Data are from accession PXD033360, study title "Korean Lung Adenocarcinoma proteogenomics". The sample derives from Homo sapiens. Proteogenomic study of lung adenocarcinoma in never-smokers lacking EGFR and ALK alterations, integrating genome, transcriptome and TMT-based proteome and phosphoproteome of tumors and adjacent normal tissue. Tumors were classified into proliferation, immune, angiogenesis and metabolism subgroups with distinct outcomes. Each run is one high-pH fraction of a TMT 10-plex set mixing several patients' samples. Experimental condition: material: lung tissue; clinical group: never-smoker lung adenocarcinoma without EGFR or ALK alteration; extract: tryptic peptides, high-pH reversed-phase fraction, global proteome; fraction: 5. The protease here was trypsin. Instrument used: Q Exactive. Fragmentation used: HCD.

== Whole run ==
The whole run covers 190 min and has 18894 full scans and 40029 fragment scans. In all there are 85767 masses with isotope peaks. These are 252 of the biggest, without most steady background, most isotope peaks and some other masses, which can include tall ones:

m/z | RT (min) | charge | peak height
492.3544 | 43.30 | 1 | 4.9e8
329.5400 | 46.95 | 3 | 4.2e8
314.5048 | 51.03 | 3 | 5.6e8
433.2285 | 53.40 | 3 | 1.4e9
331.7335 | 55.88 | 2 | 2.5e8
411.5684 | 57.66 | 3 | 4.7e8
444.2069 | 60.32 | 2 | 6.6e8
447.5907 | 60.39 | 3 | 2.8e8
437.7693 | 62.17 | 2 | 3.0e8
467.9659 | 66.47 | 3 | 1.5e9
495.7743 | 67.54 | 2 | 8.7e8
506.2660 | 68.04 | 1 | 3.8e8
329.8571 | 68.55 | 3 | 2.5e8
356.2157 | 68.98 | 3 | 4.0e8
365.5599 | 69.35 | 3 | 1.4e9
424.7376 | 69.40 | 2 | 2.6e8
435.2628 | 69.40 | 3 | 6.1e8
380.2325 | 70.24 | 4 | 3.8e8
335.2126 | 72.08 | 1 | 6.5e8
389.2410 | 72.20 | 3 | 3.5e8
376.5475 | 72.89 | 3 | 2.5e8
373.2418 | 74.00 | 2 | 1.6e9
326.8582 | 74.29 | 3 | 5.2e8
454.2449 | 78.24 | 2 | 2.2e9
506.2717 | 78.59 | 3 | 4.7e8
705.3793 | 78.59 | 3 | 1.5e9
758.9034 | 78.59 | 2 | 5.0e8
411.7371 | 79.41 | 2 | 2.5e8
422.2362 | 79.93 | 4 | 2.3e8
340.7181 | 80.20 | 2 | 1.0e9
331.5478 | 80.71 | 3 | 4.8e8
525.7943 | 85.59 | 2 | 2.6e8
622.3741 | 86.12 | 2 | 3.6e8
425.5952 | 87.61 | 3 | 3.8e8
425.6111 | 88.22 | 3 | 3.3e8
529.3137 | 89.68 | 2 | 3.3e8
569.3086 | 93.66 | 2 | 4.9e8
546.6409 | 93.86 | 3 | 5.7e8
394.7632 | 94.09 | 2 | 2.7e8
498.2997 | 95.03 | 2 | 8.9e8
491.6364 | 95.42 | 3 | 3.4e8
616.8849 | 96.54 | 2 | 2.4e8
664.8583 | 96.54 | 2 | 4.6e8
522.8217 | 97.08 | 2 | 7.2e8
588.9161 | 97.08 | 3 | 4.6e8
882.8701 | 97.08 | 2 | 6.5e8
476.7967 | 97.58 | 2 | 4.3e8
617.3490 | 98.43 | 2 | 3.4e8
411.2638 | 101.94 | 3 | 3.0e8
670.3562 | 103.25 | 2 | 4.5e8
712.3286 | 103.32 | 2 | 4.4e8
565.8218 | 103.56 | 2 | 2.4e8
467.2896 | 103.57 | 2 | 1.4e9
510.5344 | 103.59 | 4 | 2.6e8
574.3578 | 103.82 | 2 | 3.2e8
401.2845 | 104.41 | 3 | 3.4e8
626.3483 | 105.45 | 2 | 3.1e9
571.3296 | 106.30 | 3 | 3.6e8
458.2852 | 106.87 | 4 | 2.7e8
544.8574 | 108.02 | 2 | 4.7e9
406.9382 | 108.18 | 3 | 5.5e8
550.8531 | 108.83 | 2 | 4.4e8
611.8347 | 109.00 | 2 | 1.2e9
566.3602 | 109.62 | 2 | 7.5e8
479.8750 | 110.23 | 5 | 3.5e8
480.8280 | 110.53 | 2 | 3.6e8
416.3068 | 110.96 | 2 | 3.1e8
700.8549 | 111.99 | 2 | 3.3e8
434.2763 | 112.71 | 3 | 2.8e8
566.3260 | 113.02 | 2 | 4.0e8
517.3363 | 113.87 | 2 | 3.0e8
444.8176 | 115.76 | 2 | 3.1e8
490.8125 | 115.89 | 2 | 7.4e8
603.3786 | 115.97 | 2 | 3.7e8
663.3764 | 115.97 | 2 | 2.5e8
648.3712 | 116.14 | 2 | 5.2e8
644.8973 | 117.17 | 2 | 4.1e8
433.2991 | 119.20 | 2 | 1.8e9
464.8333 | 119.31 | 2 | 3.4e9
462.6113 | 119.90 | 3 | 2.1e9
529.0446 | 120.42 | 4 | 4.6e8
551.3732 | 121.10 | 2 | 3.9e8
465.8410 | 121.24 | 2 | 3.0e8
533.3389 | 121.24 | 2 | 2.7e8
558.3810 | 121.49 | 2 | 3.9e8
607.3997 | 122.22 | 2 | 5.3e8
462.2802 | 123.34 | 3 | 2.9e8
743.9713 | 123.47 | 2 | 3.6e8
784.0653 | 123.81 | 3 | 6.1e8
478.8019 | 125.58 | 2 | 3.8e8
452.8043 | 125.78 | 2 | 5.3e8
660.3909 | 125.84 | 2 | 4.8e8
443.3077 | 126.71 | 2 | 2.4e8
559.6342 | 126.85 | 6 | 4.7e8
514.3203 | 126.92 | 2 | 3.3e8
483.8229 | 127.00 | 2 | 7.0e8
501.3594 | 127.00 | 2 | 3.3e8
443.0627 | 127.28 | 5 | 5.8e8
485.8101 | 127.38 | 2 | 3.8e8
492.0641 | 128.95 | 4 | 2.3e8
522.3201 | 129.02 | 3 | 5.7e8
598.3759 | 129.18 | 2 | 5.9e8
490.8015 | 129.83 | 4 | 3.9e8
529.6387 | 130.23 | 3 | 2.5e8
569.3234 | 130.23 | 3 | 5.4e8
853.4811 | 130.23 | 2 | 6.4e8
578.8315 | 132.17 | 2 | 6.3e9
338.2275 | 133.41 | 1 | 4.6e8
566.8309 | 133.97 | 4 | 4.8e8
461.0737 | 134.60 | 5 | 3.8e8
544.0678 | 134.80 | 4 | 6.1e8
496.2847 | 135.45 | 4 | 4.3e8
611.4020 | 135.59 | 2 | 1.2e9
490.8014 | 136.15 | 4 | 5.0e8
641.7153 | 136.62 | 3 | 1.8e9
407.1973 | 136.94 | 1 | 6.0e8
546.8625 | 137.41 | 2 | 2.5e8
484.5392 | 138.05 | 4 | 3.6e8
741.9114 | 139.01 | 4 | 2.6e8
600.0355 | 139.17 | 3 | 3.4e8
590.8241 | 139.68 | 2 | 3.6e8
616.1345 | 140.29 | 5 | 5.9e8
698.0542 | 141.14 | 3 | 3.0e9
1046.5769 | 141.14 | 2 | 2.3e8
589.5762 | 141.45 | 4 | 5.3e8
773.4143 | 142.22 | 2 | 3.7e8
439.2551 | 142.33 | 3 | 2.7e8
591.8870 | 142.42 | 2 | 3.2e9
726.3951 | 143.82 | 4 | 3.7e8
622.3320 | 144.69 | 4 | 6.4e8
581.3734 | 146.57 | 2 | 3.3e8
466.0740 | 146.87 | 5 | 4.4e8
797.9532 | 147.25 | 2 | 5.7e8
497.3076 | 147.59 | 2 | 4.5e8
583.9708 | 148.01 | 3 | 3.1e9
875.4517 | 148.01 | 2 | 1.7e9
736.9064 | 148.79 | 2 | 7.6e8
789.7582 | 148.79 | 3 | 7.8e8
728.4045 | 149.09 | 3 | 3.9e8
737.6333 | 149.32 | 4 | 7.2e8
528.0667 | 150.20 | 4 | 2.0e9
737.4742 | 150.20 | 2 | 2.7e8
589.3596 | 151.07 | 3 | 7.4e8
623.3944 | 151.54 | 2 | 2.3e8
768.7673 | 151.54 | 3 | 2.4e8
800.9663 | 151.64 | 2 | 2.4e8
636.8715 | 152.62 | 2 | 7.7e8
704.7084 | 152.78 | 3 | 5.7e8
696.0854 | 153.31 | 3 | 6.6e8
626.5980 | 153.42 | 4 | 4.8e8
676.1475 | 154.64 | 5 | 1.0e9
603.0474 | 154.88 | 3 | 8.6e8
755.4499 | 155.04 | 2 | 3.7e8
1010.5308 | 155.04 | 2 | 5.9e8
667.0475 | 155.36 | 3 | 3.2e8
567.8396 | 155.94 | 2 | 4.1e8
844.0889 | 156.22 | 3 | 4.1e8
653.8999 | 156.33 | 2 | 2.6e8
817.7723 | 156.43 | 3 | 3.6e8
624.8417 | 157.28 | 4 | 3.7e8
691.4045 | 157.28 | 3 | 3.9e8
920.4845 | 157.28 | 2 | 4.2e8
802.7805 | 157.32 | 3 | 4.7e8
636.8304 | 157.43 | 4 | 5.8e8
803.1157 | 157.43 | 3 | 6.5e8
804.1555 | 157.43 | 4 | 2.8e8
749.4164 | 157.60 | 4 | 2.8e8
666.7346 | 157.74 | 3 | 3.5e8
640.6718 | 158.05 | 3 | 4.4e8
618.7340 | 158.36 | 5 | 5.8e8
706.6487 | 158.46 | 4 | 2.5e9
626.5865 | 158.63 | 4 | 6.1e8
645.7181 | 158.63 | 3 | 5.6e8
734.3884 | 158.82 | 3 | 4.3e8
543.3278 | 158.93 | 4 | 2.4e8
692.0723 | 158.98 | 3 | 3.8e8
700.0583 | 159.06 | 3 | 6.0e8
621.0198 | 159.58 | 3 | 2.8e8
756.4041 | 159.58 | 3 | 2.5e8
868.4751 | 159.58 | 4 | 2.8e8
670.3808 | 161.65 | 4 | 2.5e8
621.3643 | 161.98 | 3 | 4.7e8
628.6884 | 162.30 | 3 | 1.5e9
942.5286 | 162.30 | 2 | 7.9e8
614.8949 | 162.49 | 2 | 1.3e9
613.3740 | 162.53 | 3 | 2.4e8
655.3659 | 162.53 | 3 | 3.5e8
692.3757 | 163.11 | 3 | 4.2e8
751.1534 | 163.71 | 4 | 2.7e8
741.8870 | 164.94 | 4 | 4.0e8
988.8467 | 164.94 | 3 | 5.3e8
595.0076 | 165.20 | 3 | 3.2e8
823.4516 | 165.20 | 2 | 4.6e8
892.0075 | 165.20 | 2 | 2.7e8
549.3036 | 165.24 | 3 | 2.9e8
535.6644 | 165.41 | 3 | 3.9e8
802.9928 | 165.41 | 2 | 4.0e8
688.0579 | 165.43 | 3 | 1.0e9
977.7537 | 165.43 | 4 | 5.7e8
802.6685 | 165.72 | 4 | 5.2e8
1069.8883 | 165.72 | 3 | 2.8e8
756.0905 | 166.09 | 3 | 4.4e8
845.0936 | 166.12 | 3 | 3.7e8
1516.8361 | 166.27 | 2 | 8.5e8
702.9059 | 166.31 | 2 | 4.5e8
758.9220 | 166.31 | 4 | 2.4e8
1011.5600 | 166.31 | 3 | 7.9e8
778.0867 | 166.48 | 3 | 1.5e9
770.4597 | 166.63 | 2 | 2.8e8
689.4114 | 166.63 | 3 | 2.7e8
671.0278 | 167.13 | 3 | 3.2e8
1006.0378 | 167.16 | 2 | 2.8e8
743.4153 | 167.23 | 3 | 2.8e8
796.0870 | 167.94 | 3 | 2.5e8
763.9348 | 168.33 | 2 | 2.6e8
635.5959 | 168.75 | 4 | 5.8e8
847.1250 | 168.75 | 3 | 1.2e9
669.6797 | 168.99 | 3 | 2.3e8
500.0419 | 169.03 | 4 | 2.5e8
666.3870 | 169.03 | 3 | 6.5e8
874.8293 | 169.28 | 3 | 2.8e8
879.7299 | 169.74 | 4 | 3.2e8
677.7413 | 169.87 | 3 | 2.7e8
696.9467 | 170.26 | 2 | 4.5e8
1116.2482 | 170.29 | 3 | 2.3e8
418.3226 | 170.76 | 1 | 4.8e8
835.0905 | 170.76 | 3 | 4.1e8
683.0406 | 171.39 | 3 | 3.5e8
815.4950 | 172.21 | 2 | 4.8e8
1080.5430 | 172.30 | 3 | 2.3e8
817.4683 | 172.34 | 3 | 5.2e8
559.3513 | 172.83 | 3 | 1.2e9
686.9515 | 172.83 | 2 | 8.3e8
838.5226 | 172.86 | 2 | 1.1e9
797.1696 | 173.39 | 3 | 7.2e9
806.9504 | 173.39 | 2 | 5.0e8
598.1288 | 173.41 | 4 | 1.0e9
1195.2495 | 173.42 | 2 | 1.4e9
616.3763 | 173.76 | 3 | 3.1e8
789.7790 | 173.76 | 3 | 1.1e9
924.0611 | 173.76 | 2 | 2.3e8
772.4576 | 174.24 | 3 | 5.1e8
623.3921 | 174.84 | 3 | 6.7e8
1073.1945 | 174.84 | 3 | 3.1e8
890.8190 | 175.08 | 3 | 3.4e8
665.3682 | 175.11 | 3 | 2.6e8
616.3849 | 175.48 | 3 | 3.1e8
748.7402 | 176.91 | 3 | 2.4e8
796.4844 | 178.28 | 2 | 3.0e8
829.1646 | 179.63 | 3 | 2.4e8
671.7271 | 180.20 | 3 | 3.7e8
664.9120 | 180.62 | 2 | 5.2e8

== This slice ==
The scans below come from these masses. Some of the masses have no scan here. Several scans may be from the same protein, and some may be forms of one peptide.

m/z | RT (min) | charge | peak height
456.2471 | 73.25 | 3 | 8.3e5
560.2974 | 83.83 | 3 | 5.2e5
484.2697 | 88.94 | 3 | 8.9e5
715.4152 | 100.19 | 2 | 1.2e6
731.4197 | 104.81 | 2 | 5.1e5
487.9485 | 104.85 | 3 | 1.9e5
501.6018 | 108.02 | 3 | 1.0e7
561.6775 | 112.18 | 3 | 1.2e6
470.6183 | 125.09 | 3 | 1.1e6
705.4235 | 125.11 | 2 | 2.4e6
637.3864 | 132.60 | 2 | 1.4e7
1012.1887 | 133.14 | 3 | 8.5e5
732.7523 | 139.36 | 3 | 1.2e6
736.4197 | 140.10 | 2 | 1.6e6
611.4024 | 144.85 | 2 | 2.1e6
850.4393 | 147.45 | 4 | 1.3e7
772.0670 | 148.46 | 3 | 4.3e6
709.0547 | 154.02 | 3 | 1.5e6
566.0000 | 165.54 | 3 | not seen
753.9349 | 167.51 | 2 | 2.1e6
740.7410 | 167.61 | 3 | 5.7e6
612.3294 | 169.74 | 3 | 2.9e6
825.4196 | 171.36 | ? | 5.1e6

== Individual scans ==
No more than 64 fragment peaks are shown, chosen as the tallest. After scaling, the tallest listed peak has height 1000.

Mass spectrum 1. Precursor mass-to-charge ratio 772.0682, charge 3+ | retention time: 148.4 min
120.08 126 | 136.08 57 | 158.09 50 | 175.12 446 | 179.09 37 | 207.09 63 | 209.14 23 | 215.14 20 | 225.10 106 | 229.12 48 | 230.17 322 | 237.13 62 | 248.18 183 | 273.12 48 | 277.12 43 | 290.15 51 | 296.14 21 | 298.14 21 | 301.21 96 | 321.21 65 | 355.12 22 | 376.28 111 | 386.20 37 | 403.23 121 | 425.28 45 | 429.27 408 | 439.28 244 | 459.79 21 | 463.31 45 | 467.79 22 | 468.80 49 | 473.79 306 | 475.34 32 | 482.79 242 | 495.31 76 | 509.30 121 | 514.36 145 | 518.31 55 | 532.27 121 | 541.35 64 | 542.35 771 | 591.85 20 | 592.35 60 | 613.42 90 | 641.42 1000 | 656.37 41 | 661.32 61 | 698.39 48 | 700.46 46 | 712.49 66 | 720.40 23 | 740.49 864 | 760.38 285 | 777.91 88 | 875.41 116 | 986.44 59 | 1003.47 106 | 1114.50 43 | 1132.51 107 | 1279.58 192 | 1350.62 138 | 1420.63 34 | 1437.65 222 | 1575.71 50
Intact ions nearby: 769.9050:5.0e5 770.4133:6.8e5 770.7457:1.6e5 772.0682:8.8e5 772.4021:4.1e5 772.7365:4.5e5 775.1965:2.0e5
Possible identities: {"[TMT6plex]-AQLVVHSAFEQDVEELDR": 0.99}
Protein: Protein mono-ADP-ribosyltransferase PARP10 (PARP10, Q53GL7)
Peak assignments: 641.42 (b4); 740.49 (b5); 542.35 (b3); 175.12 (y1); 429.27 (b2); 230.17 (intact tag); 473.79 (b7-H2O 2+); 760.38 (y6); 439.28 (b6 2+); 482.79 (b7 2+); 1437.65 (y12); 1279.58 (y10); 514.36 (a3); 1350.62 (y11); 120.08 (imm F); 532.27 (y4); 509.30 (b8-H2O 2+); 403.23 (y3); 875.41 (y7); 1132.51 (y9); 225.10 (int(HS)); 1003.47 (y8); 301.21 (b1); 613.42 (a4); 777.91 (b12 2+); 712.49 (a5); 207.09 (int(HS-H2O)); 237.13 (int(VH)); 661.32 (y5); 986.44 (y8-NH3); 518.31 (b8 2+); 290.15 (y2); 158.09 (y1-NH3); 273.12 (y2-NH3); 229.12 (int(VE)); 277.12 (int(FE)); 1114.50 (y9-H2O); 656.37 (b10 2+); 386.20 (y3-NH3); 1420.63 (y12-NH3); 720.40 (b11 2+); 209.14 (int(VH-CO)); 296.14 (int(HSA)); 591.85 (b9 2+)

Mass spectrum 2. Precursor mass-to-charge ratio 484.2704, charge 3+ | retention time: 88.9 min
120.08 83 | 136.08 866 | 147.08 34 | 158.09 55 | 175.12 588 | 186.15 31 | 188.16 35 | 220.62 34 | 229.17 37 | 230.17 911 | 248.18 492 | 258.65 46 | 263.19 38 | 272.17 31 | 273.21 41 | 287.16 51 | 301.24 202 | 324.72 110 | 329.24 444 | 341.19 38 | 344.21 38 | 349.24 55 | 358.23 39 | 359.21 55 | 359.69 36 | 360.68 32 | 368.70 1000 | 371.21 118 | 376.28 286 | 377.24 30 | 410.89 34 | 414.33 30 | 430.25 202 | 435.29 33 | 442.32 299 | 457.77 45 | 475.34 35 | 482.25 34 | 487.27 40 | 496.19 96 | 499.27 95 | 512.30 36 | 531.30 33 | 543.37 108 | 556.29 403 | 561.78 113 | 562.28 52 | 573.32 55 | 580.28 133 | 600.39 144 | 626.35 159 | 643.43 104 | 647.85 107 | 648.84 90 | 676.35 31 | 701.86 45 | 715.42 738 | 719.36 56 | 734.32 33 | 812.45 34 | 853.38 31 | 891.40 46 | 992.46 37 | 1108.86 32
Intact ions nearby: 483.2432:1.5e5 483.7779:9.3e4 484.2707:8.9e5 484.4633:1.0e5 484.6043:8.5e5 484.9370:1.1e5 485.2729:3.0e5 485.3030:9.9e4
Possible identities: {"[TMT6plex]-VLTGDYGQGRR": 0.99}
Protein: Protein mono-ADP-ribosyltransferase PARP10 (PARP10, Q53GL7)
Peak assignments: 368.70 (y6 2+); 230.17 (intact tag); 136.08 (imm Y); 715.42 (b5); 175.12 (y1); 329.24 (b1); 556.29 (y5-NH3); 442.32 (b2); 301.24 (a1); 600.39 (b4); 371.21 (y3-NH3); 561.78 (y10 2+); 543.37 (b3); 499.27 (y4-NH3); 719.36 (y6-NH3); 158.09 (y1-NH3); 573.32 (y5); 287.16 (y5 2+); 258.65 (y4 2+); 891.40 (y8-NH3); 992.46 (y9-NH3); 414.33 (a2)

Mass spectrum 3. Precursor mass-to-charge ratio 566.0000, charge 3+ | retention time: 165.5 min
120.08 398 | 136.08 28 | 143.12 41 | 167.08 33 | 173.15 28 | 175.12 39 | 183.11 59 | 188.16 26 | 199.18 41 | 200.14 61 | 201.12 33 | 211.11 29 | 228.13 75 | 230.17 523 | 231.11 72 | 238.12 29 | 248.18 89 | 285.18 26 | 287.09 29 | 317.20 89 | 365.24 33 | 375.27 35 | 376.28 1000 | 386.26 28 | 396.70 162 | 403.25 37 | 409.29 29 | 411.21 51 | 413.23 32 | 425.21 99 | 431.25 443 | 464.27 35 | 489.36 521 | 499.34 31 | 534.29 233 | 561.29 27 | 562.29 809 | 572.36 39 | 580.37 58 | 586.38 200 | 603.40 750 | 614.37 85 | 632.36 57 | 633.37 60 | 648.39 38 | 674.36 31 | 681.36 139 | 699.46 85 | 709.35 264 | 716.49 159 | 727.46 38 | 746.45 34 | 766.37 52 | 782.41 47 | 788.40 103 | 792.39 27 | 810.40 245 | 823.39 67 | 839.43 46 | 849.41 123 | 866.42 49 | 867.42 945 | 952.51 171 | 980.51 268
Possible identities: {"[TMT6plex]-SNMFTGLINLK[TMT6plex]": 0.99}
Protein: Toll-like receptor 3 (TLR3, O15455)
Peak assignments: 376.28 (y1); 867.42 (b6); 562.29 (b3); 603.40 (y3); 230.17 (intact tag); 489.36 (y2); 431.25 (b2); 120.08 (imm F); 980.51 (b7); 709.35 (b4); 810.40 (b5); 534.29 (a3); 586.38 (y3-NH3); 952.51 (a7); 716.49 (y4); 681.36 (a4); 849.41 (b6-H2O); 317.20 (b1); 699.46 (y4-NH3); 228.13 (int(IN)); 200.14 (int(IN-CO)); 782.41 (a5); 839.43 (a6); 403.25 (a2); 413.23 (b2-H2O); 792.39 (b5-H2O)

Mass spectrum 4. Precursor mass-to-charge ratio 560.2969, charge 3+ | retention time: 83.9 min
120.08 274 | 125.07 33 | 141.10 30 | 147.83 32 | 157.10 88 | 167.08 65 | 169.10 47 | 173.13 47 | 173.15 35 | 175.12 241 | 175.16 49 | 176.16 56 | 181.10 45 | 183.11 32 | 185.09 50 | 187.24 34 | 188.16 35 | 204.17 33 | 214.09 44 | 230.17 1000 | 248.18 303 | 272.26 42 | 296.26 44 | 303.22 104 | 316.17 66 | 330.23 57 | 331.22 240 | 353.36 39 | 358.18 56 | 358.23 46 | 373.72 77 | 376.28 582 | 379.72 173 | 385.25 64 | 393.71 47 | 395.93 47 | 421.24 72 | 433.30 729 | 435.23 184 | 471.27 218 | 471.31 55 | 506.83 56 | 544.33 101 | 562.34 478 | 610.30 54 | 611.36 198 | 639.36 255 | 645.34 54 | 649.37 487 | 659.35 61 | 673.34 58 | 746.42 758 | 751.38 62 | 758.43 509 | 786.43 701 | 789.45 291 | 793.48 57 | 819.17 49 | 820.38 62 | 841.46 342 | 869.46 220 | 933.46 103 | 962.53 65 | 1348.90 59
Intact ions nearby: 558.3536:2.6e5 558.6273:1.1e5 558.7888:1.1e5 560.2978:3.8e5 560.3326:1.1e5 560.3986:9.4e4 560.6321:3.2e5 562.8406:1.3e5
Possible identities: {"ISNRPAFM[Oxidation]PSEGK[TMT6plex]": 0.50, "LSNRPAFM[Oxidation]PSEGK[TMT6plex]": 0.50}
I/L variants: identical fragment masses.
Protein: Alpha-actinin-4 (ACTN4, O43707) (or a close relative)
Peak assignments for the leading candidate: 230.17 (intact tag); 746.42 (y5); 433.30 (y2); 786.43 (b7); 376.28 (y1); 758.43 (a7); 649.37 (y4); 562.34 (y3); 120.08 (imm F); 639.36 (b6); 869.46 (b8-CH4SO); 471.27 (b4); 611.36 (a6); 933.46 (b8); 544.33 (y3-H2O); 157.10 (int(PS-CO)); 373.72 (y5 2+); 316.17 (int(PAF)); 167.08 (int(PS-H2O)); 358.18 (int(SNR)); 185.09 (int(PS)); 393.71 (b7 2+); 173.13 (a2); 169.10 (int(PA)); 183.11 (b2-H2O); 141.10 (int(PA-CO))

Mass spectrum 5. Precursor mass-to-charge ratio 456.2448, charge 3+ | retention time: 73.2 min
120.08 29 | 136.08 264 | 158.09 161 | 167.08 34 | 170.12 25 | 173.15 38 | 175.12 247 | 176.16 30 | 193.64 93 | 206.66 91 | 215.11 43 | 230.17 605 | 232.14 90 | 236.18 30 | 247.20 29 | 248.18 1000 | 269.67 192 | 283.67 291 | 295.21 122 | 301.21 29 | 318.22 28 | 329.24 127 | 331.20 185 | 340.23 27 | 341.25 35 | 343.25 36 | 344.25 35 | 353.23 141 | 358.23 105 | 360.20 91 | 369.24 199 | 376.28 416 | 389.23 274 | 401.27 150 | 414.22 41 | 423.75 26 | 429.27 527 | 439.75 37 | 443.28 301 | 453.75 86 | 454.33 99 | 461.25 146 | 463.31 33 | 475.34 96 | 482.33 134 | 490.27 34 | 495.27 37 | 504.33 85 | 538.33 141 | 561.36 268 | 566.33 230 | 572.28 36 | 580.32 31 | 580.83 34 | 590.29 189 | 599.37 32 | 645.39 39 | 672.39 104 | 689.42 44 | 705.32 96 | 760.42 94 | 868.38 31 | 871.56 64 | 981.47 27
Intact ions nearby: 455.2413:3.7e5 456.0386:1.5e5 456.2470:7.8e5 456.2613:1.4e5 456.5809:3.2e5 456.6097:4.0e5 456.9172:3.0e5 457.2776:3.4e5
Possible identities: {"[TMT6plex]-RIYDETQGR": 0.90}
Protein: Structural maintenance of chromosomes flexible hinge domain-containing protein 1 (SMCHD1, A6NHR9)
Peak assignments: 230.17 (intact tag); 389.23 (b4 2+); 136.08 (imm Y); 175.12 (y1); 590.29 (y5); 158.09 (y1-NH3); 461.25 (y4); 482.33 (b2-NH3); 705.32 (y6); 760.42 (b4-NH3); 193.64 (b1 2+); 360.20 (y3); 232.14 (y2); 453.75 (b5 2+); 215.11 (y2-NH3); 645.39 (b3-NH3); 495.27 (b6-H2O 2+); 572.28 (y5-H2O); 868.38 (y7); 981.47 (y8)
Another precursor seems to contribute: [TMT6plex]-AGAHLQGGAK[TMT6plex], 3+, precursor 456.61. Ions: 358.23 (b2); 376.28 (y1); 429.27 (b3); 504.33 (y3); 561.36 (y4); 566.33 (b4); 689.42 (y5)

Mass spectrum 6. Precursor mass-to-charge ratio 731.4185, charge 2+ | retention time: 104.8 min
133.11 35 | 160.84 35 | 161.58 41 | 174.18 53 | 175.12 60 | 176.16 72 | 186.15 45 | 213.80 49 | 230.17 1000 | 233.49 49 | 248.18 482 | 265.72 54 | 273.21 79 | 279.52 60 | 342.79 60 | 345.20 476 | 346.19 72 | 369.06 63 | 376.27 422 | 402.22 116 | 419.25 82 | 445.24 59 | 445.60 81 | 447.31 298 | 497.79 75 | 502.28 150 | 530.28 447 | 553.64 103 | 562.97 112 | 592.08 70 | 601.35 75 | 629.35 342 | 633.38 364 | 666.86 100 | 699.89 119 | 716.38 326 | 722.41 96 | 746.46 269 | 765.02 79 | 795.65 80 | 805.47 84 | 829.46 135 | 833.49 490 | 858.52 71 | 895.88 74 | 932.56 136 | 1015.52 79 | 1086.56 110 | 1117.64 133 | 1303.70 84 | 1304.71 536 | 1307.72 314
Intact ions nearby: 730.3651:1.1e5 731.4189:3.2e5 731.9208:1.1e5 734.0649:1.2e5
Possible identities: {"[TMT6plex]-DGQVSLGEAK[TMT6plex]": 0.99}
Protein: Divergent protein kinase domain 1A (DIPK1A, Q5T7M9)
Peak assignments: 230.17 (intact tag); 833.49 (y6); 345.20 (b1); 530.28 (b3); 376.27 (y1); 633.38 (y4); 629.35 (b4); 716.38 (b5); 447.31 (y2); 746.46 (y5); 502.28 (a3); 932.56 (y7); 829.46 (b6); 1117.64 (y9); 402.22 (b2); 1086.56 (b9); 722.41 (precursor-H2O 2+); 1015.52 (b8); 601.35 (a4)

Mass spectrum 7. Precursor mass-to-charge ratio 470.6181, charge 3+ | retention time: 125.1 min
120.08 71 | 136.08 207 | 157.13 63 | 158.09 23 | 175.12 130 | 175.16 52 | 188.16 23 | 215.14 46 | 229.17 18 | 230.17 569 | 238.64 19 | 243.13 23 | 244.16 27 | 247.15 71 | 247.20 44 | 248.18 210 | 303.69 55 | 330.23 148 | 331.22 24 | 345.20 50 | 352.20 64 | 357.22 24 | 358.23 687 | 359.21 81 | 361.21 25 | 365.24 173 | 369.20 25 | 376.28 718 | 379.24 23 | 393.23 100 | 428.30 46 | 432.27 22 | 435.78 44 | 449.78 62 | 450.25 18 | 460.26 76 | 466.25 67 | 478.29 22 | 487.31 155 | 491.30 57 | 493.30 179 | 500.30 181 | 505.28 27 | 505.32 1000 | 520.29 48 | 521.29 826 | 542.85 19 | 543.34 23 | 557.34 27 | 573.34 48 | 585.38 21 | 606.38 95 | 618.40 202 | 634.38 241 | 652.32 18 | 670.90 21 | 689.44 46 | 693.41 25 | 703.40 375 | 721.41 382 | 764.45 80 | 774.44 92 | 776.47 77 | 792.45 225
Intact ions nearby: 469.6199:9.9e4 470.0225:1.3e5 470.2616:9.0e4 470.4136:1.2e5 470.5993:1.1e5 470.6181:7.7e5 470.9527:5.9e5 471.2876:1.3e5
Possible identities: {"[TMT6plex]-QYISAIEK[TMT6plex]": 0.99}
Protein: Coiled-coil domain-containing protein 91 (CCDC91, Q7Z6B0)
Peak assignments: 505.32 (y2); 521.29 (b2); 376.28 (y1); 358.23 (b1); 230.17 (intact tag); 721.41 (b4); 703.40 (b4-H2O); 634.38 (b3); 792.45 (b5); 136.08 (imm Y); 618.40 (y3); 493.30 (a2); 487.31 (y2-H2O); 330.23 (a1); 606.38 (a3); 774.44 (b5-H2O); 764.45 (a5); 776.47 (y5); 689.44 (y4); 215.14 (int(IE-CO)); 244.16 (y2-H2O 2+); 693.41 (a4); 243.13 (int(IE))

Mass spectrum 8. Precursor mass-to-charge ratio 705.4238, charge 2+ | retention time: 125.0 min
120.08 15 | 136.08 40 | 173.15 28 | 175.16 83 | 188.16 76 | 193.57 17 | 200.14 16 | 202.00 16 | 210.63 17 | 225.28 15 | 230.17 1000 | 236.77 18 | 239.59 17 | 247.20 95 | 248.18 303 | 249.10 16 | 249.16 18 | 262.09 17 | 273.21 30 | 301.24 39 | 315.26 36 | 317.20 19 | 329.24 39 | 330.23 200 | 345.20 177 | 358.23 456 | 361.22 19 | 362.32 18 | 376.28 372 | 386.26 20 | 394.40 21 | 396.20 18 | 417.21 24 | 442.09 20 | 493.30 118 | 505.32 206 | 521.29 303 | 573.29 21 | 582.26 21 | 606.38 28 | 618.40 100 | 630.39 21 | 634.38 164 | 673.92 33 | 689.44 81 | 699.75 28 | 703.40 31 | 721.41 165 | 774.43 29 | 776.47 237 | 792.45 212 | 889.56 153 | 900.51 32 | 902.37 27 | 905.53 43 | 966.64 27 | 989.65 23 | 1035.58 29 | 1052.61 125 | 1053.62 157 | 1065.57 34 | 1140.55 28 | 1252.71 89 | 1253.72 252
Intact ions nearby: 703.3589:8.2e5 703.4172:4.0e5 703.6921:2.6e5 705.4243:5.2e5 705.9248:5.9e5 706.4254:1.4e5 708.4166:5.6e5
Same neutral mass as scan 7, in a different charge state and at about the same time. Shared peaks include scan 7's b3, b4, b5, y1, y2, y3, y4 and y5.
Possible identities: {"[TMT6plex]-QYISAIEK[TMT6plex]": 0.99}
Protein: Coiled-coil domain-containing protein 91 (CCDC91, Q7Z6B0)
Peak assignments: 230.17 (intact tag); 358.23 (b1); 376.28 (y1); 521.29 (b2); 776.47 (y5); 792.45 (b5); 505.32 (y2); 330.23 (a1); 721.41 (b4); 634.38 (b3); 1053.62 (y7 iso1); 889.56 (y6); 1052.61 (y7); 493.30 (a2); 618.40 (y3); 689.44 (y4); 905.53 (b6); 136.08 (imm Y); 703.40 (b4-H2O); 774.43 (b5-H2O); 606.38 (a3)

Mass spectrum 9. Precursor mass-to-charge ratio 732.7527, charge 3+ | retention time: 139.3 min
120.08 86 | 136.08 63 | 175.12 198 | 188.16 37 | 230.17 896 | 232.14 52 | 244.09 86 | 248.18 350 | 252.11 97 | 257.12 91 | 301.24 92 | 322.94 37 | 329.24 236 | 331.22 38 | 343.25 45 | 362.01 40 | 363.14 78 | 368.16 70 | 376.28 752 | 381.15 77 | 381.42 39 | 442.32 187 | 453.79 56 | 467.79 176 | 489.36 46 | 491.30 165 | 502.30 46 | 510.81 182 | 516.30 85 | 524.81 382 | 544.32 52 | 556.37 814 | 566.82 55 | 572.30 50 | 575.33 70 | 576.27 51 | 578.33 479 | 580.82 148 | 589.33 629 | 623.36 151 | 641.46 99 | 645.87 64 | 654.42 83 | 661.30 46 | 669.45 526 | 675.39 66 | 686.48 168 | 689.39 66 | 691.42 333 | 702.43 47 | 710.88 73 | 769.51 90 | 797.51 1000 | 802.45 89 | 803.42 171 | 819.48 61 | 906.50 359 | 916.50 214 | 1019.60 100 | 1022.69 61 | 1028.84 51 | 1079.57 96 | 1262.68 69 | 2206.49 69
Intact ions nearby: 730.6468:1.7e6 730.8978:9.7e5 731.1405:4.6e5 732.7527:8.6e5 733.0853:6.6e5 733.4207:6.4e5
Possible identities: {"[TMT6plex]-VLNLQHNELSQLSDK[TMT6plex]": 0.99}
Protein: Toll-like receptor 3 (TLR3, O15455)
Peak assignments: 797.51 (b5); 230.17 (intact tag); 556.37 (b3); 376.28 (y1); 589.33 (b8 2+); 669.45 (b4); 578.33 (y3); 524.81 (b7 2+); 906.50 (y6); 691.42 (y4); 329.24 (b1); 442.32 (b2); 467.79 (b6 2+); 491.30 (y2); 580.82 (b8-NH3 2+); 1019.60 (y7); 641.46 (a4); 252.11 (int(HN)); 301.24 (a1); 769.51 (a5); 802.45 (y5-NH3); 244.09 (int(NE)); 516.30 (b7-NH3 2+); 363.14 (int(HNE-H2O)); 381.15 (int(HNE)); 1262.68 (y9); 689.39 (b10 2+); 645.87 (b9 2+); 819.48 (y5)

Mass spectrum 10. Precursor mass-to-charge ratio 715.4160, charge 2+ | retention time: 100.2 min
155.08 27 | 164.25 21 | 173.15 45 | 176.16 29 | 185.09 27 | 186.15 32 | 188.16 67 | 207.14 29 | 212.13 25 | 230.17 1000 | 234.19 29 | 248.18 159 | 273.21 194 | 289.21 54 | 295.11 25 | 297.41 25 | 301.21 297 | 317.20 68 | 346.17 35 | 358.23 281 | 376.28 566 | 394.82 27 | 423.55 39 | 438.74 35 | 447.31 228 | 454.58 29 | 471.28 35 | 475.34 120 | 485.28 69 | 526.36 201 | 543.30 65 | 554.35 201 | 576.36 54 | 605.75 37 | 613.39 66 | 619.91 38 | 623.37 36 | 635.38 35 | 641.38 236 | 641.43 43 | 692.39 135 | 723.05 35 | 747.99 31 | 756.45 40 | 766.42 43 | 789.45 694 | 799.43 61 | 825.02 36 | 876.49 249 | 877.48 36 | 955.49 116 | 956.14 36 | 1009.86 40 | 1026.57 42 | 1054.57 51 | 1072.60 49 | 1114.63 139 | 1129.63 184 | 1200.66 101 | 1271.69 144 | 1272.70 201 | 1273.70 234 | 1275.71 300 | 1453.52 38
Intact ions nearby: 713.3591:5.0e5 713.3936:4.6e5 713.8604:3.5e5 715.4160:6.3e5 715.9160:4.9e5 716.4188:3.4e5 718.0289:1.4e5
Possible identities: {"[TMT6plex]-AGPVSPGC[Carbamidomethyl]VK[TMT6plex]": 0.99}
Protein: Protein mono-ADP-ribosyltransferase PARP10 (PARP10, Q53GL7)
Peak assignments: 230.17 (intact tag); 789.45 (y5); 376.28 (y1); 301.21 (b1); 358.23 (b2); 876.49 (y6); 641.38 (b5); 554.35 (b4); 526.36 (a4); 273.21 (a1); 1129.63 (y9); 692.39 (y4); 475.34 (y2); 955.49 (b8); 613.39 (a5); 1054.57 (b9); 1072.60 (y8); 623.37 (b5-H2O); 635.38 (y3); 438.74 (y6 2+); 155.08 (int(GP)); 185.09 (int(SP))

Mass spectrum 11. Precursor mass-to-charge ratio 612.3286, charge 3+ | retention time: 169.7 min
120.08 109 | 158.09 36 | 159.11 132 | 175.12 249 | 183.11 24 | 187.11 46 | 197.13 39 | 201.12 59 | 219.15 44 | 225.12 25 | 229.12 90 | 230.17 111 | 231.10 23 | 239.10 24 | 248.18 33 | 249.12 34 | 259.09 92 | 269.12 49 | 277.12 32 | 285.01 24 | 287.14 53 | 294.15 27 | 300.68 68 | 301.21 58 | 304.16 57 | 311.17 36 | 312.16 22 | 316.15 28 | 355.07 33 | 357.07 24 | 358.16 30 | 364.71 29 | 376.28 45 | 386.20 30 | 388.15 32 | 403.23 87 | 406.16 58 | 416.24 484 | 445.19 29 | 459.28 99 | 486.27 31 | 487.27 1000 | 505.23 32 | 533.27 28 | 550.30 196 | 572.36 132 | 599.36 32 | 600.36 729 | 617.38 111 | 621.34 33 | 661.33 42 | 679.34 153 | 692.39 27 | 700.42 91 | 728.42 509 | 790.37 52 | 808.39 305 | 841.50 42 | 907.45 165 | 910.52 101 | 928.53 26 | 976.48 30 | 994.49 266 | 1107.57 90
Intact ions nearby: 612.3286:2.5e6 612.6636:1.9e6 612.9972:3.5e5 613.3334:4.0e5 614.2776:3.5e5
Possible identities: {"[TMT6plex]-ADALQLSVEEFVER": 0.99}
Protein: Bifunctional arginine demethylase and lysyl-hydroxylase JMJD6 (JMJD6, Q6NYC1)
Peak assignments: 487.27 (b3); 600.36 (b4); 728.42 (b5); 416.24 (b2); 808.39 (y6); 994.49 (y8); 175.12 (y1); 550.30 (y4); 907.45 (y7); 679.34 (y5); 159.11 (int(SV-CO)); 572.36 (a4); 230.17 (intact tag); 120.08 (imm F); 910.52 (b7-H2O); 459.28 (a3); 259.09 (int(EE)); 700.42 (a5); 1107.57 (y9); 229.12 (int(VE)); 403.23 (y3); 201.12 (int(LS)); 301.21 (b1); 406.16 (int(EEF)); 304.16 (y2); 287.14 (y2-NH3); 790.37 (y6-H2O); 187.11 (int(SV)); 841.50 (b6); 661.33 (y5-H2O); 158.09 (y1-NH3); 249.12 (int(EF-CO)); 505.23 (int(VEEF)); 277.12 (int(EF)); 388.15 (int(EEF-H2O)); 386.20 (y3-NH3); 358.16 (int(VEE)); 976.48 (y8-H2O); 445.19 (int(SVEE)); 316.15 (int(SVE)); 533.27 (y4-NH3); 928.53 (b7); 183.11 (int(LS-H2O)); 231.10 (int(EE-CO))

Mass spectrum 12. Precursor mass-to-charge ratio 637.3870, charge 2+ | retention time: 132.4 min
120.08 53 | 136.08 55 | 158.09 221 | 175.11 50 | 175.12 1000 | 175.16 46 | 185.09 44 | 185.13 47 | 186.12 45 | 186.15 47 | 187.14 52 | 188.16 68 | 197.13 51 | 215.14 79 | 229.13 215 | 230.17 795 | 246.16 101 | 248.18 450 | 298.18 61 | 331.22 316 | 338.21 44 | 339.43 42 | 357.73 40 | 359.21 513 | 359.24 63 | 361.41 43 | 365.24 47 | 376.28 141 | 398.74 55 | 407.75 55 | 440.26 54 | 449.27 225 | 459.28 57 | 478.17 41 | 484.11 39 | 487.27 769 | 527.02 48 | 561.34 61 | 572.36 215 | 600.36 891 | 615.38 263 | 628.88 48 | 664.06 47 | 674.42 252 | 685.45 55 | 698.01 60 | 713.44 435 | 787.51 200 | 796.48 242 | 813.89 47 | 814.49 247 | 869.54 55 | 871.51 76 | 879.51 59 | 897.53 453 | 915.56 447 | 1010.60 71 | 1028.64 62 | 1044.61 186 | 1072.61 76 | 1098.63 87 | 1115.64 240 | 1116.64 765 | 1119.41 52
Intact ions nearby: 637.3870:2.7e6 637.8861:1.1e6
Possible identities: {"[TMT6plex]-EQLLTTIAR": 0.99}
Protein: Alpha-actinin-4 (ACTN4, O43707) (or a close relative)
Peak assignments: 175.12 (y1); 600.36 (b3); 230.17 (intact tag); 487.27 (b2); 359.21 (b1); 897.53 (b6-H2O); 915.56 (y8); 713.44 (b4); 331.22 (a1); 674.42 (y6); 814.49 (b5); 796.48 (b5-H2O); 158.09 (y1-NH3); 572.36 (a3); 229.13 (y2-NH3); 787.51 (y7); 246.16 (y2); 215.14 (int(LT)); 1010.60 (b7-H2O); 359.24 (y3); 561.34 (y5); 459.28 (a2); 685.45 (a4); 187.14 (int(LT-CO)); 197.13 (int(LT-H2O)); 628.88 (precursor-NH3 2+); 185.13 (int(IA))

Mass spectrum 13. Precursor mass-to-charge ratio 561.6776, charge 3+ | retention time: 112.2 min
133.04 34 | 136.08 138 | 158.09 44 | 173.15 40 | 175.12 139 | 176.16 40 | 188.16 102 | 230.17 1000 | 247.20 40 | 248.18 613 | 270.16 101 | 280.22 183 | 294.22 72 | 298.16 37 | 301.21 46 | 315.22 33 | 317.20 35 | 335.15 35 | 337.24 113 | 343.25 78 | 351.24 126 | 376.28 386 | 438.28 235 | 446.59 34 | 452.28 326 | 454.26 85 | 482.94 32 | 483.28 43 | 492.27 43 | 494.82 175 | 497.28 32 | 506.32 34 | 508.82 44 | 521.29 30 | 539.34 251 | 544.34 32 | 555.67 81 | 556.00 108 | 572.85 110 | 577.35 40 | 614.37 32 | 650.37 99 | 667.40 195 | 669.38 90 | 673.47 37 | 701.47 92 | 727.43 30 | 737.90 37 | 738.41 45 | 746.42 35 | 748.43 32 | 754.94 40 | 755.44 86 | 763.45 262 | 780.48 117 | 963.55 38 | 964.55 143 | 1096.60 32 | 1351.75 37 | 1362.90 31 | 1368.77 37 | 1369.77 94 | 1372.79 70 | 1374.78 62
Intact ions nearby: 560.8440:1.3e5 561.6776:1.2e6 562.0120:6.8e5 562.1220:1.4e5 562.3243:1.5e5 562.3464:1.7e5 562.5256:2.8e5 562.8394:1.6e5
Possible identities: {"[TMT6plex]-K[TMT6plex]NW[Oxidation]IQYK[TMT6plex]": 0.90}
Protein: Fibrinogen gamma chain (FGG, P02679)
Peak assignments: 230.17 (intact tag); 376.28 (y1); 452.28 (b3 2+); 539.34 (y2); 667.40 (y3); 136.08 (imm Y); 351.24 (b2 2+); 780.48 (y4); 572.85 (b5 2+); 556.00 (precursor-NH3 3+); 650.37 (y3-NH3); 701.47 (b2); 555.67 (precursor-H2O 3+); 294.22 (b1 2+); 508.82 (b4 2+); 673.47 (a2); 1096.60 (y6)

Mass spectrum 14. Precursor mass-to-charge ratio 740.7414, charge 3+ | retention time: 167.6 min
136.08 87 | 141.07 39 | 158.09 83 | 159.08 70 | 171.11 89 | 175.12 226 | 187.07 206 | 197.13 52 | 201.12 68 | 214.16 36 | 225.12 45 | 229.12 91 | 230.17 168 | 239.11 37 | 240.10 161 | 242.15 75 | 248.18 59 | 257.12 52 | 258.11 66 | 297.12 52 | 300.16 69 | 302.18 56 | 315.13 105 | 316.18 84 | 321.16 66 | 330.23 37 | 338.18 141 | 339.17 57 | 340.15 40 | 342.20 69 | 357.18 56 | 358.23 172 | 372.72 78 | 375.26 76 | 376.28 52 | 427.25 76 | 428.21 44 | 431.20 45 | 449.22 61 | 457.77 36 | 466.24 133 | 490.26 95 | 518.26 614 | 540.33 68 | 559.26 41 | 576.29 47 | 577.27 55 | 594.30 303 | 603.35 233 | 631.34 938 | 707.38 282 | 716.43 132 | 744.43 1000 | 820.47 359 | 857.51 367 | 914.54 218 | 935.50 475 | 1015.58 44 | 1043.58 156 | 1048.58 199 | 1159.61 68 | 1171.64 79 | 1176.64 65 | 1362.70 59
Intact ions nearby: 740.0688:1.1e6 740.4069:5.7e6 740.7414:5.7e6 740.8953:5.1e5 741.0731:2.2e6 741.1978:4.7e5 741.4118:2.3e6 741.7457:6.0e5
Possible identities: {"[TMT6plex]-QC[Carbamidomethyl]LILGEQIDLLQQYR selected as M+1": 0.99}
Protein: Structural maintenance of chromosomes flexible hinge domain-containing protein 1 (SMCHD1, A6NHR9)
Peak assignments: 744.43 (b4); 631.34 (b3); 518.26 (b2); 935.50 (y7); 857.51 (b5); 820.47 (y6); 594.30 (y4); 707.38 (y5); 603.35 (a3); 175.12 (y1); 914.54 (b6); 187.07 (int(GE)); 1048.58 (y8); 358.23 (b1); 230.17 (intact tag); 240.10 (int(EQ-H2O)); 1043.58 (b7); 338.18 (y2); 466.24 (y3); 716.43 (a4); 315.13 (int(GEQ)); 490.26 (a2); 229.12 (int(ID)); 171.11 (int(LG)); 136.08 (imm Y); 158.09 (y1-NH3); 1171.64 (b8); 242.15 (int(QI)); 159.08 (int(GE-CO)); 300.16 (int(LGE)); 342.20 (int(IDL)); 1159.61 (y9-NH3); 201.12 (int(ID-CO)); 258.11 (int(EQ)); 321.16 (y2-NH3); 1176.64 (y9); 449.22 (y3-NH3); 1362.70 (y11); 357.18 (int(QID)); 577.27 (y4-NH3); 257.12 (int(QQ)); 297.12 (int(GEQ-H2O)); 576.29 (y4-H2O); 1015.58 (a7); 428.21 (int(LGEQ)); 330.23 (a1); 214.16 (int(QI-CO))

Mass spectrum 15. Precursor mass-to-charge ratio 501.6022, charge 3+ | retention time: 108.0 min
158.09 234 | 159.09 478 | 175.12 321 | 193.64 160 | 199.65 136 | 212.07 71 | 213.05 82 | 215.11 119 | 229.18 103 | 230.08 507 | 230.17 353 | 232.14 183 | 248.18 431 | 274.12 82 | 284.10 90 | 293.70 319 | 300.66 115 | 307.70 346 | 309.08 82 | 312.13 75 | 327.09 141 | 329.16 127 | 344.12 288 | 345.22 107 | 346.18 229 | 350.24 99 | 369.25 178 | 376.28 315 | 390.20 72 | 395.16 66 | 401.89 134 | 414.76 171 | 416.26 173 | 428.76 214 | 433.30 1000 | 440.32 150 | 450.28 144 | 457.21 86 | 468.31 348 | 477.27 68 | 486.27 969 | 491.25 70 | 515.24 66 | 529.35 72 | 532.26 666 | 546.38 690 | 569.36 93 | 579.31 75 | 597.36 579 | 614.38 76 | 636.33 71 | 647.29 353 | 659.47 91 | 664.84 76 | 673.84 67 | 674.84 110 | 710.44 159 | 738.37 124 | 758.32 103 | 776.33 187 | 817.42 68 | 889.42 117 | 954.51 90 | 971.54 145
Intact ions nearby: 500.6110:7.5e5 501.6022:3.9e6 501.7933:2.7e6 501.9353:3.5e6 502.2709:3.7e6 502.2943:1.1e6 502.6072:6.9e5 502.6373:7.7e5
Possible identities: {"[TMT6plex]-RVELEDWNGR": 0.99}
Protein: Fibrinogen gamma chain (FGG, P02679)
Peak assignments: 486.27 (b6 2+); 532.26 (y4); 597.36 (b3-NH3); 159.09 (imm W); 230.17 (intact tag); 647.29 (y5); 468.31 (b2-NH3); 307.70 (b3 2+); 175.12 (y1); 158.09 (y1-NH3); 346.18 (y3); 428.76 (b5 2+); 776.33 (y6); 232.14 (y2); 193.64 (b1 2+); 710.44 (b4-NH3); 971.54 (b6); 329.16 (y3-NH3); 215.11 (y2-NH3); 889.42 (y7); 758.32 (y6-H2O); 954.51 (b6-NH3); 614.38 (b3); 664.84 (b9 2+); 579.31 (b7 2+); 636.33 (b8 2+); 477.27 (b6-H2O 2+); 515.24 (y4-NH3)

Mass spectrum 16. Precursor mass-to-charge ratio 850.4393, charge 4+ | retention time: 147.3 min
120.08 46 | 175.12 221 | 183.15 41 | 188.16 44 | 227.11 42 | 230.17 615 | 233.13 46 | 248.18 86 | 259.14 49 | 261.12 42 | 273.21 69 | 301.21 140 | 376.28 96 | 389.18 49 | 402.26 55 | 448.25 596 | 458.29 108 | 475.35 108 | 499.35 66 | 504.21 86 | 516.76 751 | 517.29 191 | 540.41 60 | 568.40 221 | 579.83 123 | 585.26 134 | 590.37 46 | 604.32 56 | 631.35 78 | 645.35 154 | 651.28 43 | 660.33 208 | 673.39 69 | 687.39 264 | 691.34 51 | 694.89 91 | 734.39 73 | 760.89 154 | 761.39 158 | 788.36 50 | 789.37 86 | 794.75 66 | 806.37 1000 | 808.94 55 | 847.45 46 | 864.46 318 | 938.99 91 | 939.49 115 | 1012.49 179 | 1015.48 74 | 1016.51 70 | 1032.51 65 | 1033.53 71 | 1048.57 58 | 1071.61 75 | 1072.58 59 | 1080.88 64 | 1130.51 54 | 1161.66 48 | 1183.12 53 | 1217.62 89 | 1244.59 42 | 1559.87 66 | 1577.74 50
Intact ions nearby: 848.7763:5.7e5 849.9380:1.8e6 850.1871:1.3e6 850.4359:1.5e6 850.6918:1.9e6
Possible identities: {"[TMT6plex]-ATDSSDPLK[TMT6plex]PYQDFIIDSREPDATTR selected as M+2": 0.99}
Protein: CCA tRNA nucleotidyltransferase 1, mitochondrial (TRNT1, Q96Q11)
Peak assignments: 806.37 (b6); 516.76 (y9 2+); 230.17 (intact tag); 448.25 (y4); 864.46 (y20 3+); 687.39 (b9 2+); 175.12 (y1); 568.40 (int(PLK[TMT6plex])); 660.33 (y6); 517.29 (b3); 1012.49 (y17 2+); 761.39 (y13 2+ iso1); 760.89 (y13 2+); 301.21 (b1); 939.49 (b13 2+ iso1); 938.99 (b13 2+); 1217.62 (b18-H2O 2+); 504.21 (int(PYQD)); 789.37 (y7); 1015.48 (y9-NH3); 1016.51 (b8); 273.21 (a1); 1032.51 (y9); 604.32 (b4); 808.94 (b11-NH3 2+); 402.26 (b2); 1130.51 (y10-NH3); 1183.12 (b17 2+); 691.34 (b5); 788.36 (b6-H2O); 259.14 (y2-NH3); 389.18 (int(PYQ)); 233.13 (int(PY-CO)); 120.08 (imm F); 651.28 (int(PYQDF)); 261.12 (int(PY))

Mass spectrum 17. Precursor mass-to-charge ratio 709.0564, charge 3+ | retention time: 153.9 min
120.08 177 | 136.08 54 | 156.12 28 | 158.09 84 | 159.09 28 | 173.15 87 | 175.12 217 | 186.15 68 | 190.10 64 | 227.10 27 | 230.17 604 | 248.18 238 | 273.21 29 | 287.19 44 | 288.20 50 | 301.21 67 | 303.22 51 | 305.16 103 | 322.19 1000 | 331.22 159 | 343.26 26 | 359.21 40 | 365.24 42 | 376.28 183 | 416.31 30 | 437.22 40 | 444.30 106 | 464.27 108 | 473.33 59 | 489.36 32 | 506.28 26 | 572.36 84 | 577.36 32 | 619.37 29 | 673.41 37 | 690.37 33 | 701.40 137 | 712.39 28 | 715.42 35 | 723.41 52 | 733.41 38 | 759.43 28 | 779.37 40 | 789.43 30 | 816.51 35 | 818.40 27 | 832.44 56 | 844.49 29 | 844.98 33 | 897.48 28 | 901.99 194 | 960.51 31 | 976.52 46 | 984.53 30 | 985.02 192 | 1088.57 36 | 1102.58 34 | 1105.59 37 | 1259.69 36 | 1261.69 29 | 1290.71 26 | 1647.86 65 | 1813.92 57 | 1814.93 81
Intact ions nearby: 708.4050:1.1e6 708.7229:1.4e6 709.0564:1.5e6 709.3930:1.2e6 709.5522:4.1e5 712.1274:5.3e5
Possible identities: {"[TMT6plex]-TIQEMQQK[TMT6plex]LEDFR selected as M+1": 0.99}
Protein: Alpha-actinin-4 (ACTN4, O43707)
Peak assignments: 322.19 (y2); 230.17 (intact tag); 175.12 (y1); 901.99 (b11 2+); 120.08 (imm F); 331.22 (b1); 701.40 (b4); 444.30 (b2); 305.16 (y2-NH3); 158.09 (y1-NH3); 572.36 (b3); 832.44 (b5); 723.41 (b8 2+); 303.22 (a1); 437.22 (y3); 673.41 (a4); 1088.57 (b7); 715.42 (int(K[TMT6plex]LED)); 960.51 (b6); 416.31 (a2); 897.48 (y12 2+); 712.39 (y9 2+)

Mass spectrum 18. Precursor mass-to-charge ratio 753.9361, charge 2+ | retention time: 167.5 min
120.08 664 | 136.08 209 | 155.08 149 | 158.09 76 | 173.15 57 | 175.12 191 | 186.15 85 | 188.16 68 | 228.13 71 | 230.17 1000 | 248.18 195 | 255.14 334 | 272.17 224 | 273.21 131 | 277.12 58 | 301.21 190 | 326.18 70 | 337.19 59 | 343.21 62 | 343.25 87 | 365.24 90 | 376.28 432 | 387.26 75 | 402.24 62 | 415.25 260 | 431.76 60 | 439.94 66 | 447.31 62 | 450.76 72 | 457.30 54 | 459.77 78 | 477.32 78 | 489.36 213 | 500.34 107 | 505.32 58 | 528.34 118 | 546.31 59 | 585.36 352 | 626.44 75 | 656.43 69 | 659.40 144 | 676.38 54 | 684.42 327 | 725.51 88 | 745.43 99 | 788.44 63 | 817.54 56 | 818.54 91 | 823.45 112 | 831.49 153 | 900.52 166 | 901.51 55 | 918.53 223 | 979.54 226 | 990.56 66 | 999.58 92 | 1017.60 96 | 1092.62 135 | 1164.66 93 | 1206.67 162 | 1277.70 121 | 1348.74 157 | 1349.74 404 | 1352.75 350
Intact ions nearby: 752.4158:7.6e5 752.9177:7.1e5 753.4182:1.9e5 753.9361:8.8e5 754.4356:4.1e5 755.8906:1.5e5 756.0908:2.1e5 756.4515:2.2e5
Possible identities: {"[TMT6plex]-ANLGVFSVFAPR": 0.99}
Protein: Structural maintenance of chromosomes flexible hinge domain-containing protein 1 (SMCHD1, A6NHR9)
Peak assignments: 230.17 (intact tag); 120.08 (imm F); 585.36 (b4); 255.14 (y2-NH3); 684.42 (b5); 415.25 (b2); 979.54 (y9); 272.17 (y2); 918.53 (b7); 175.12 (y1); 301.21 (b1); 900.52 (b7-H2O); 1206.67 (y11); 831.49 (b6); 1092.62 (y10); 273.21 (a1); 528.34 (b3); 823.45 (y7); 500.34 (a3); 745.43 (precursor-NH3 2+); 1017.60 (b8); 1164.66 (b9); 999.58 (b8-H2O); 158.09 (y1-NH3); 387.26 (a2); 228.13 (int(NL)); 326.18 (y3-NH3); 656.43 (a5); 343.21 (y3); 676.38 (y6)

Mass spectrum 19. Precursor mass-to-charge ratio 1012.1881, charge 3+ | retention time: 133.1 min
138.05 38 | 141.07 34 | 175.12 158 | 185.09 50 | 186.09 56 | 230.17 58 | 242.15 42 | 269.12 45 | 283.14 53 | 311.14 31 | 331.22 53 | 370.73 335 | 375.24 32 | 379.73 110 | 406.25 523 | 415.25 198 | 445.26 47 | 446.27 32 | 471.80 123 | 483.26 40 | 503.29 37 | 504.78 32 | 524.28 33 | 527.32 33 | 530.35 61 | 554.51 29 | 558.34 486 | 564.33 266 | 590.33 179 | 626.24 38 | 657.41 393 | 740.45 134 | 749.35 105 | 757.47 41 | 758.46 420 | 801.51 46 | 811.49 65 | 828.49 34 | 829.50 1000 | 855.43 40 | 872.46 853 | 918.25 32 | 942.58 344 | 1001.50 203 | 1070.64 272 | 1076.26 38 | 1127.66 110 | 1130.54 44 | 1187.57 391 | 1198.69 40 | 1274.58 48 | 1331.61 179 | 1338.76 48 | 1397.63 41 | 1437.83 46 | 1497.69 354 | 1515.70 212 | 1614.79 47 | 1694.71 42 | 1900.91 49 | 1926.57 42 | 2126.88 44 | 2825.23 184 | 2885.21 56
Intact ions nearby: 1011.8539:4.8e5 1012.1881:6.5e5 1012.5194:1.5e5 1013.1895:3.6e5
Possible identities: {"[TMT6plex]-TGGLVTALQGAGTVTM[Oxidation]GSGEEPGQSGASLR": 0.90}
Protein: Protein mono-ADP-ribosyltransferase PARP10 (PARP10, Q53GL7)
Peak assignments: 829.50 (b7); 872.46 (y9); 558.34 (b4); 758.46 (b6); 657.41 (b5); 1187.57 (y12); 942.58 (b8); 1070.64 (b9); 1515.70 (y16-CH4SO); 1001.50 (y10); 590.33 (y6); 1331.61 (y14); 175.12 (y1); 740.45 (b6-H2O); 1127.66 (b10); 811.49 (b7-H2O); 530.35 (a4); 230.17 (intact tag); 186.09 (int(QG)); 283.14 (int(PGQ)); 331.22 (b1); 1900.91 (y21-CH4SO); 1338.76 (b13-H2O); 445.26 (b3); 1437.83 (b14-H2O); 801.51 (a7); 1130.54 (y11); 242.15 (int(LQ)); 855.43 (y9-NH3); 503.29 (y5); 446.27 (y4); 375.24 (y3)

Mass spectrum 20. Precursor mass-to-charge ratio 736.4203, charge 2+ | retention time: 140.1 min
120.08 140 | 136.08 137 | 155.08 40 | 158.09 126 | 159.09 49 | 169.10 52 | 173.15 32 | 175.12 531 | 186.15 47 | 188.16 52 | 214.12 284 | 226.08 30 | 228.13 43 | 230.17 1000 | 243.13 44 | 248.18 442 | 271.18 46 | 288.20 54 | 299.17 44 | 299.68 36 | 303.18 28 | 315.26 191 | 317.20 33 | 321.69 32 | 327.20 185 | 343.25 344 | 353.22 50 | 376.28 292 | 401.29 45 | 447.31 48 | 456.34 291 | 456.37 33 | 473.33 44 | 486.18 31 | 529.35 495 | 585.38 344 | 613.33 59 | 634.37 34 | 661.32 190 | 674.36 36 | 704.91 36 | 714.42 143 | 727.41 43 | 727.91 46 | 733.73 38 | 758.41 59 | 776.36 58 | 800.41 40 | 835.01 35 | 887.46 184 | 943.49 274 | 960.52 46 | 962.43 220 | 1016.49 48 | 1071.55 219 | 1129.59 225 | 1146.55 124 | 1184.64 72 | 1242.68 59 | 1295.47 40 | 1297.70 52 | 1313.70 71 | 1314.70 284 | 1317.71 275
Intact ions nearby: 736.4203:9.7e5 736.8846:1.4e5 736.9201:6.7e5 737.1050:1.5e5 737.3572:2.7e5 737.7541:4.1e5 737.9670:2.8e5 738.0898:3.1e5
Possible identities: {"[TMT6plex]-LLEENDQLIR": 0.99}
Protein: SS18-like protein 2 (SS18L2, Q9UHA2)
Peak assignments: 230.17 (intact tag); 175.12 (y1); 529.35 (y4); 585.38 (b3); 343.25 (b1); 456.34 (b2); 943.49 (b6); 1129.59 (y9); 1071.55 (b7); 315.26 (a1); 887.46 (y7); 714.42 (b4); 158.09 (y1-NH3); 1184.64 (b8); 758.41 (y6); 288.20 (y2); 1016.49 (y8); 727.91 (precursor-NH3 2+); 271.18 (y2-NH3); 401.29 (y3); 243.13 (int(LE)); 727.41 (precursor-H2O 2+)

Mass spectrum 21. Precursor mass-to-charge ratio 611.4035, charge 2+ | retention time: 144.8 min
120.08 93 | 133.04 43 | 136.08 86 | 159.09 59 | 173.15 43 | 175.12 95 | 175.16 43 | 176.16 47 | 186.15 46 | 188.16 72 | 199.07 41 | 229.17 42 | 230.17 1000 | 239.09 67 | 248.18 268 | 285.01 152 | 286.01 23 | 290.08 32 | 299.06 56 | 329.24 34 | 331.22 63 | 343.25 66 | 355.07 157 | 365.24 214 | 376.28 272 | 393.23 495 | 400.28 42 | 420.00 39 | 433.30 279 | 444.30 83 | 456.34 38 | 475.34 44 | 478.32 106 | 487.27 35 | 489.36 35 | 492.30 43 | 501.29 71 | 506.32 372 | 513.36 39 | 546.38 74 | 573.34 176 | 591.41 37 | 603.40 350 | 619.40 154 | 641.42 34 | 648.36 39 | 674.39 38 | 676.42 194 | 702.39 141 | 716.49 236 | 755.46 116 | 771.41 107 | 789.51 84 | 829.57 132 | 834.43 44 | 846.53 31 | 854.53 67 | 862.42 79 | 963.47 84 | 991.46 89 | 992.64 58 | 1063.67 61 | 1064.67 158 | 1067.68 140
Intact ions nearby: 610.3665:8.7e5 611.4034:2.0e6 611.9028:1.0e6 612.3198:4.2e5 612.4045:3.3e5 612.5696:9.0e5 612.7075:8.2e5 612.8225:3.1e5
Possible identities: {"[TMT6plex]-YIIGIGK[TMT6plex]": 0.99}
Protein: Integrin alpha-L (ITGAL, P20701)
Peak assignments: 230.17 (intact tag); 393.23 (b1); 506.32 (b2); 603.40 (y4); 433.30 (y2); 376.28 (y1); 716.49 (y5); 365.24 (a1); 676.42 (b4); 619.40 (b3); 829.57 (y6); 478.32 (a2); 136.08 (imm Y); 789.51 (b5); 546.38 (y3); 591.41 (a3); 846.53 (b6)

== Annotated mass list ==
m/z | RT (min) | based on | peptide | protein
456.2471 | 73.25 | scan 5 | [TMT6plex]-RIYDETQGR | SMCHD1
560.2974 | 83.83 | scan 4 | ISNRPAFM[Oxidation]PSEGK[TMT6plex] (I or L uncertain) | ACTN4 (or a close relative)
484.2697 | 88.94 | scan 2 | [TMT6plex]-VLTGDYGQGRR | PARP10
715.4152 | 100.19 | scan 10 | [TMT6plex]-AGPVSPGC[Carbamidomethyl]VK[TMT6plex] | PARP10
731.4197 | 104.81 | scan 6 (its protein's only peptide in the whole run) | [TMT6plex]-DGQVSLGEAK[TMT6plex] | DIPK1A (rests on one peptide)
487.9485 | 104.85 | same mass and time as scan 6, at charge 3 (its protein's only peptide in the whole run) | [TMT6plex]-DGQVSLGEAK[TMT6plex] | DIPK1A (rests on one peptide)
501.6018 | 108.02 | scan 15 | [TMT6plex]-RVELEDWNGR | FGG
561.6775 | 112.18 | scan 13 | [TMT6plex]-K[TMT6plex]NW[Oxidation]IQYK[TMT6plex] | FGG
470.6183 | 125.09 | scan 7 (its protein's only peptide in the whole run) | [TMT6plex]-QYISAIEK[TMT6plex] | CCDC91 (rests on one peptide)
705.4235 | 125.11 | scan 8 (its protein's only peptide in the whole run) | [TMT6plex]-QYISAIEK[TMT6plex] | CCDC91 (rests on one peptide)
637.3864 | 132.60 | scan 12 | [TMT6plex]-EQLLTTIAR | ACTN4 (or a close relative)
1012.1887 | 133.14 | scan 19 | [TMT6plex]-TGGLVTALQGAGTVTM[Oxidation]GSGEEPGQSGASLR | PARP10
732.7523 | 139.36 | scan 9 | [TMT6plex]-VLNLQHNELSQLSDK[TMT6plex] | TLR3
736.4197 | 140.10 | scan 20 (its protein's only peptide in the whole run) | [TMT6plex]-LLEENDQLIR | SS18L2 (rests on one peptide)
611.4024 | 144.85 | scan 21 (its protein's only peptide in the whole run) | [TMT6plex]-YIIGIGK[TMT6plex] | ITGAL (rests on one peptide)
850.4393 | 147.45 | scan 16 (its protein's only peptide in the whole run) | [TMT6plex]-ATDSSDPLK[TMT6plex]PYQDFIIDSREPDATTR selected as M+2 | TRNT1 (rests on one peptide)
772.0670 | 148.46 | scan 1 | [TMT6plex]-AQLVVHSAFEQDVEELDR | PARP10
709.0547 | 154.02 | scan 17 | [TMT6plex]-TIQEMQQK[TMT6plex]LEDFR selected as M+1 | ACTN4
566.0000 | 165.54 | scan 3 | [TMT6plex]-SNMFTGLINLK[TMT6plex] | TLR3
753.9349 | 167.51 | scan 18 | [TMT6plex]-ANLGVFSVFAPR | SMCHD1
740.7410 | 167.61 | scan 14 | [TMT6plex]-QC[Carbamidomethyl]LILGEQIDLLQQYR selected as M+1 | SMCHD1
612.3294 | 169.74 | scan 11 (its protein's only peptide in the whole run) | [TMT6plex]-ADALQLSVEEFVER | JMJD6 (rests on one peptide)
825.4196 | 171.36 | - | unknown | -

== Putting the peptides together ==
- Scans 1, 2, 10 and 19: 4 peptides of Protein mono-ADP-ribosyltransferase PARP10 (PARP10, Q53GL7). These scans cover residues 280-309, 427-436, 707-724 and 948-958 of its 1025 residues.
- Scans 3 and 9: 2 peptides of Toll-like receptor 3 (TLR3, O15455). These scans cover residues 103-117 and 372-382 of its 904 residues.
- Scans 4, 12 and 17: 3 peptides of Alpha-actinin-4 (ACTN4, O43707). These scans cover residues 324-336, 366-378 and 737-745 of its 911 residues. 2 of the peptides could also come from a close relative.
- Scans 5, 14 and 18: 3 peptides of Structural maintenance of chromosomes flexible hinge domain-containing protein 1 (SMCHD1, A6NHR9). These scans cover residues 1325-1336, 1762-1770 and 1898-1913 of its 2005 residues.
- Scans 13 and 15: 2 peptides of Fibrinogen gamma chain (FGG, P02679). These scans cover residues 232-238 and 273-282 of its 453 residues.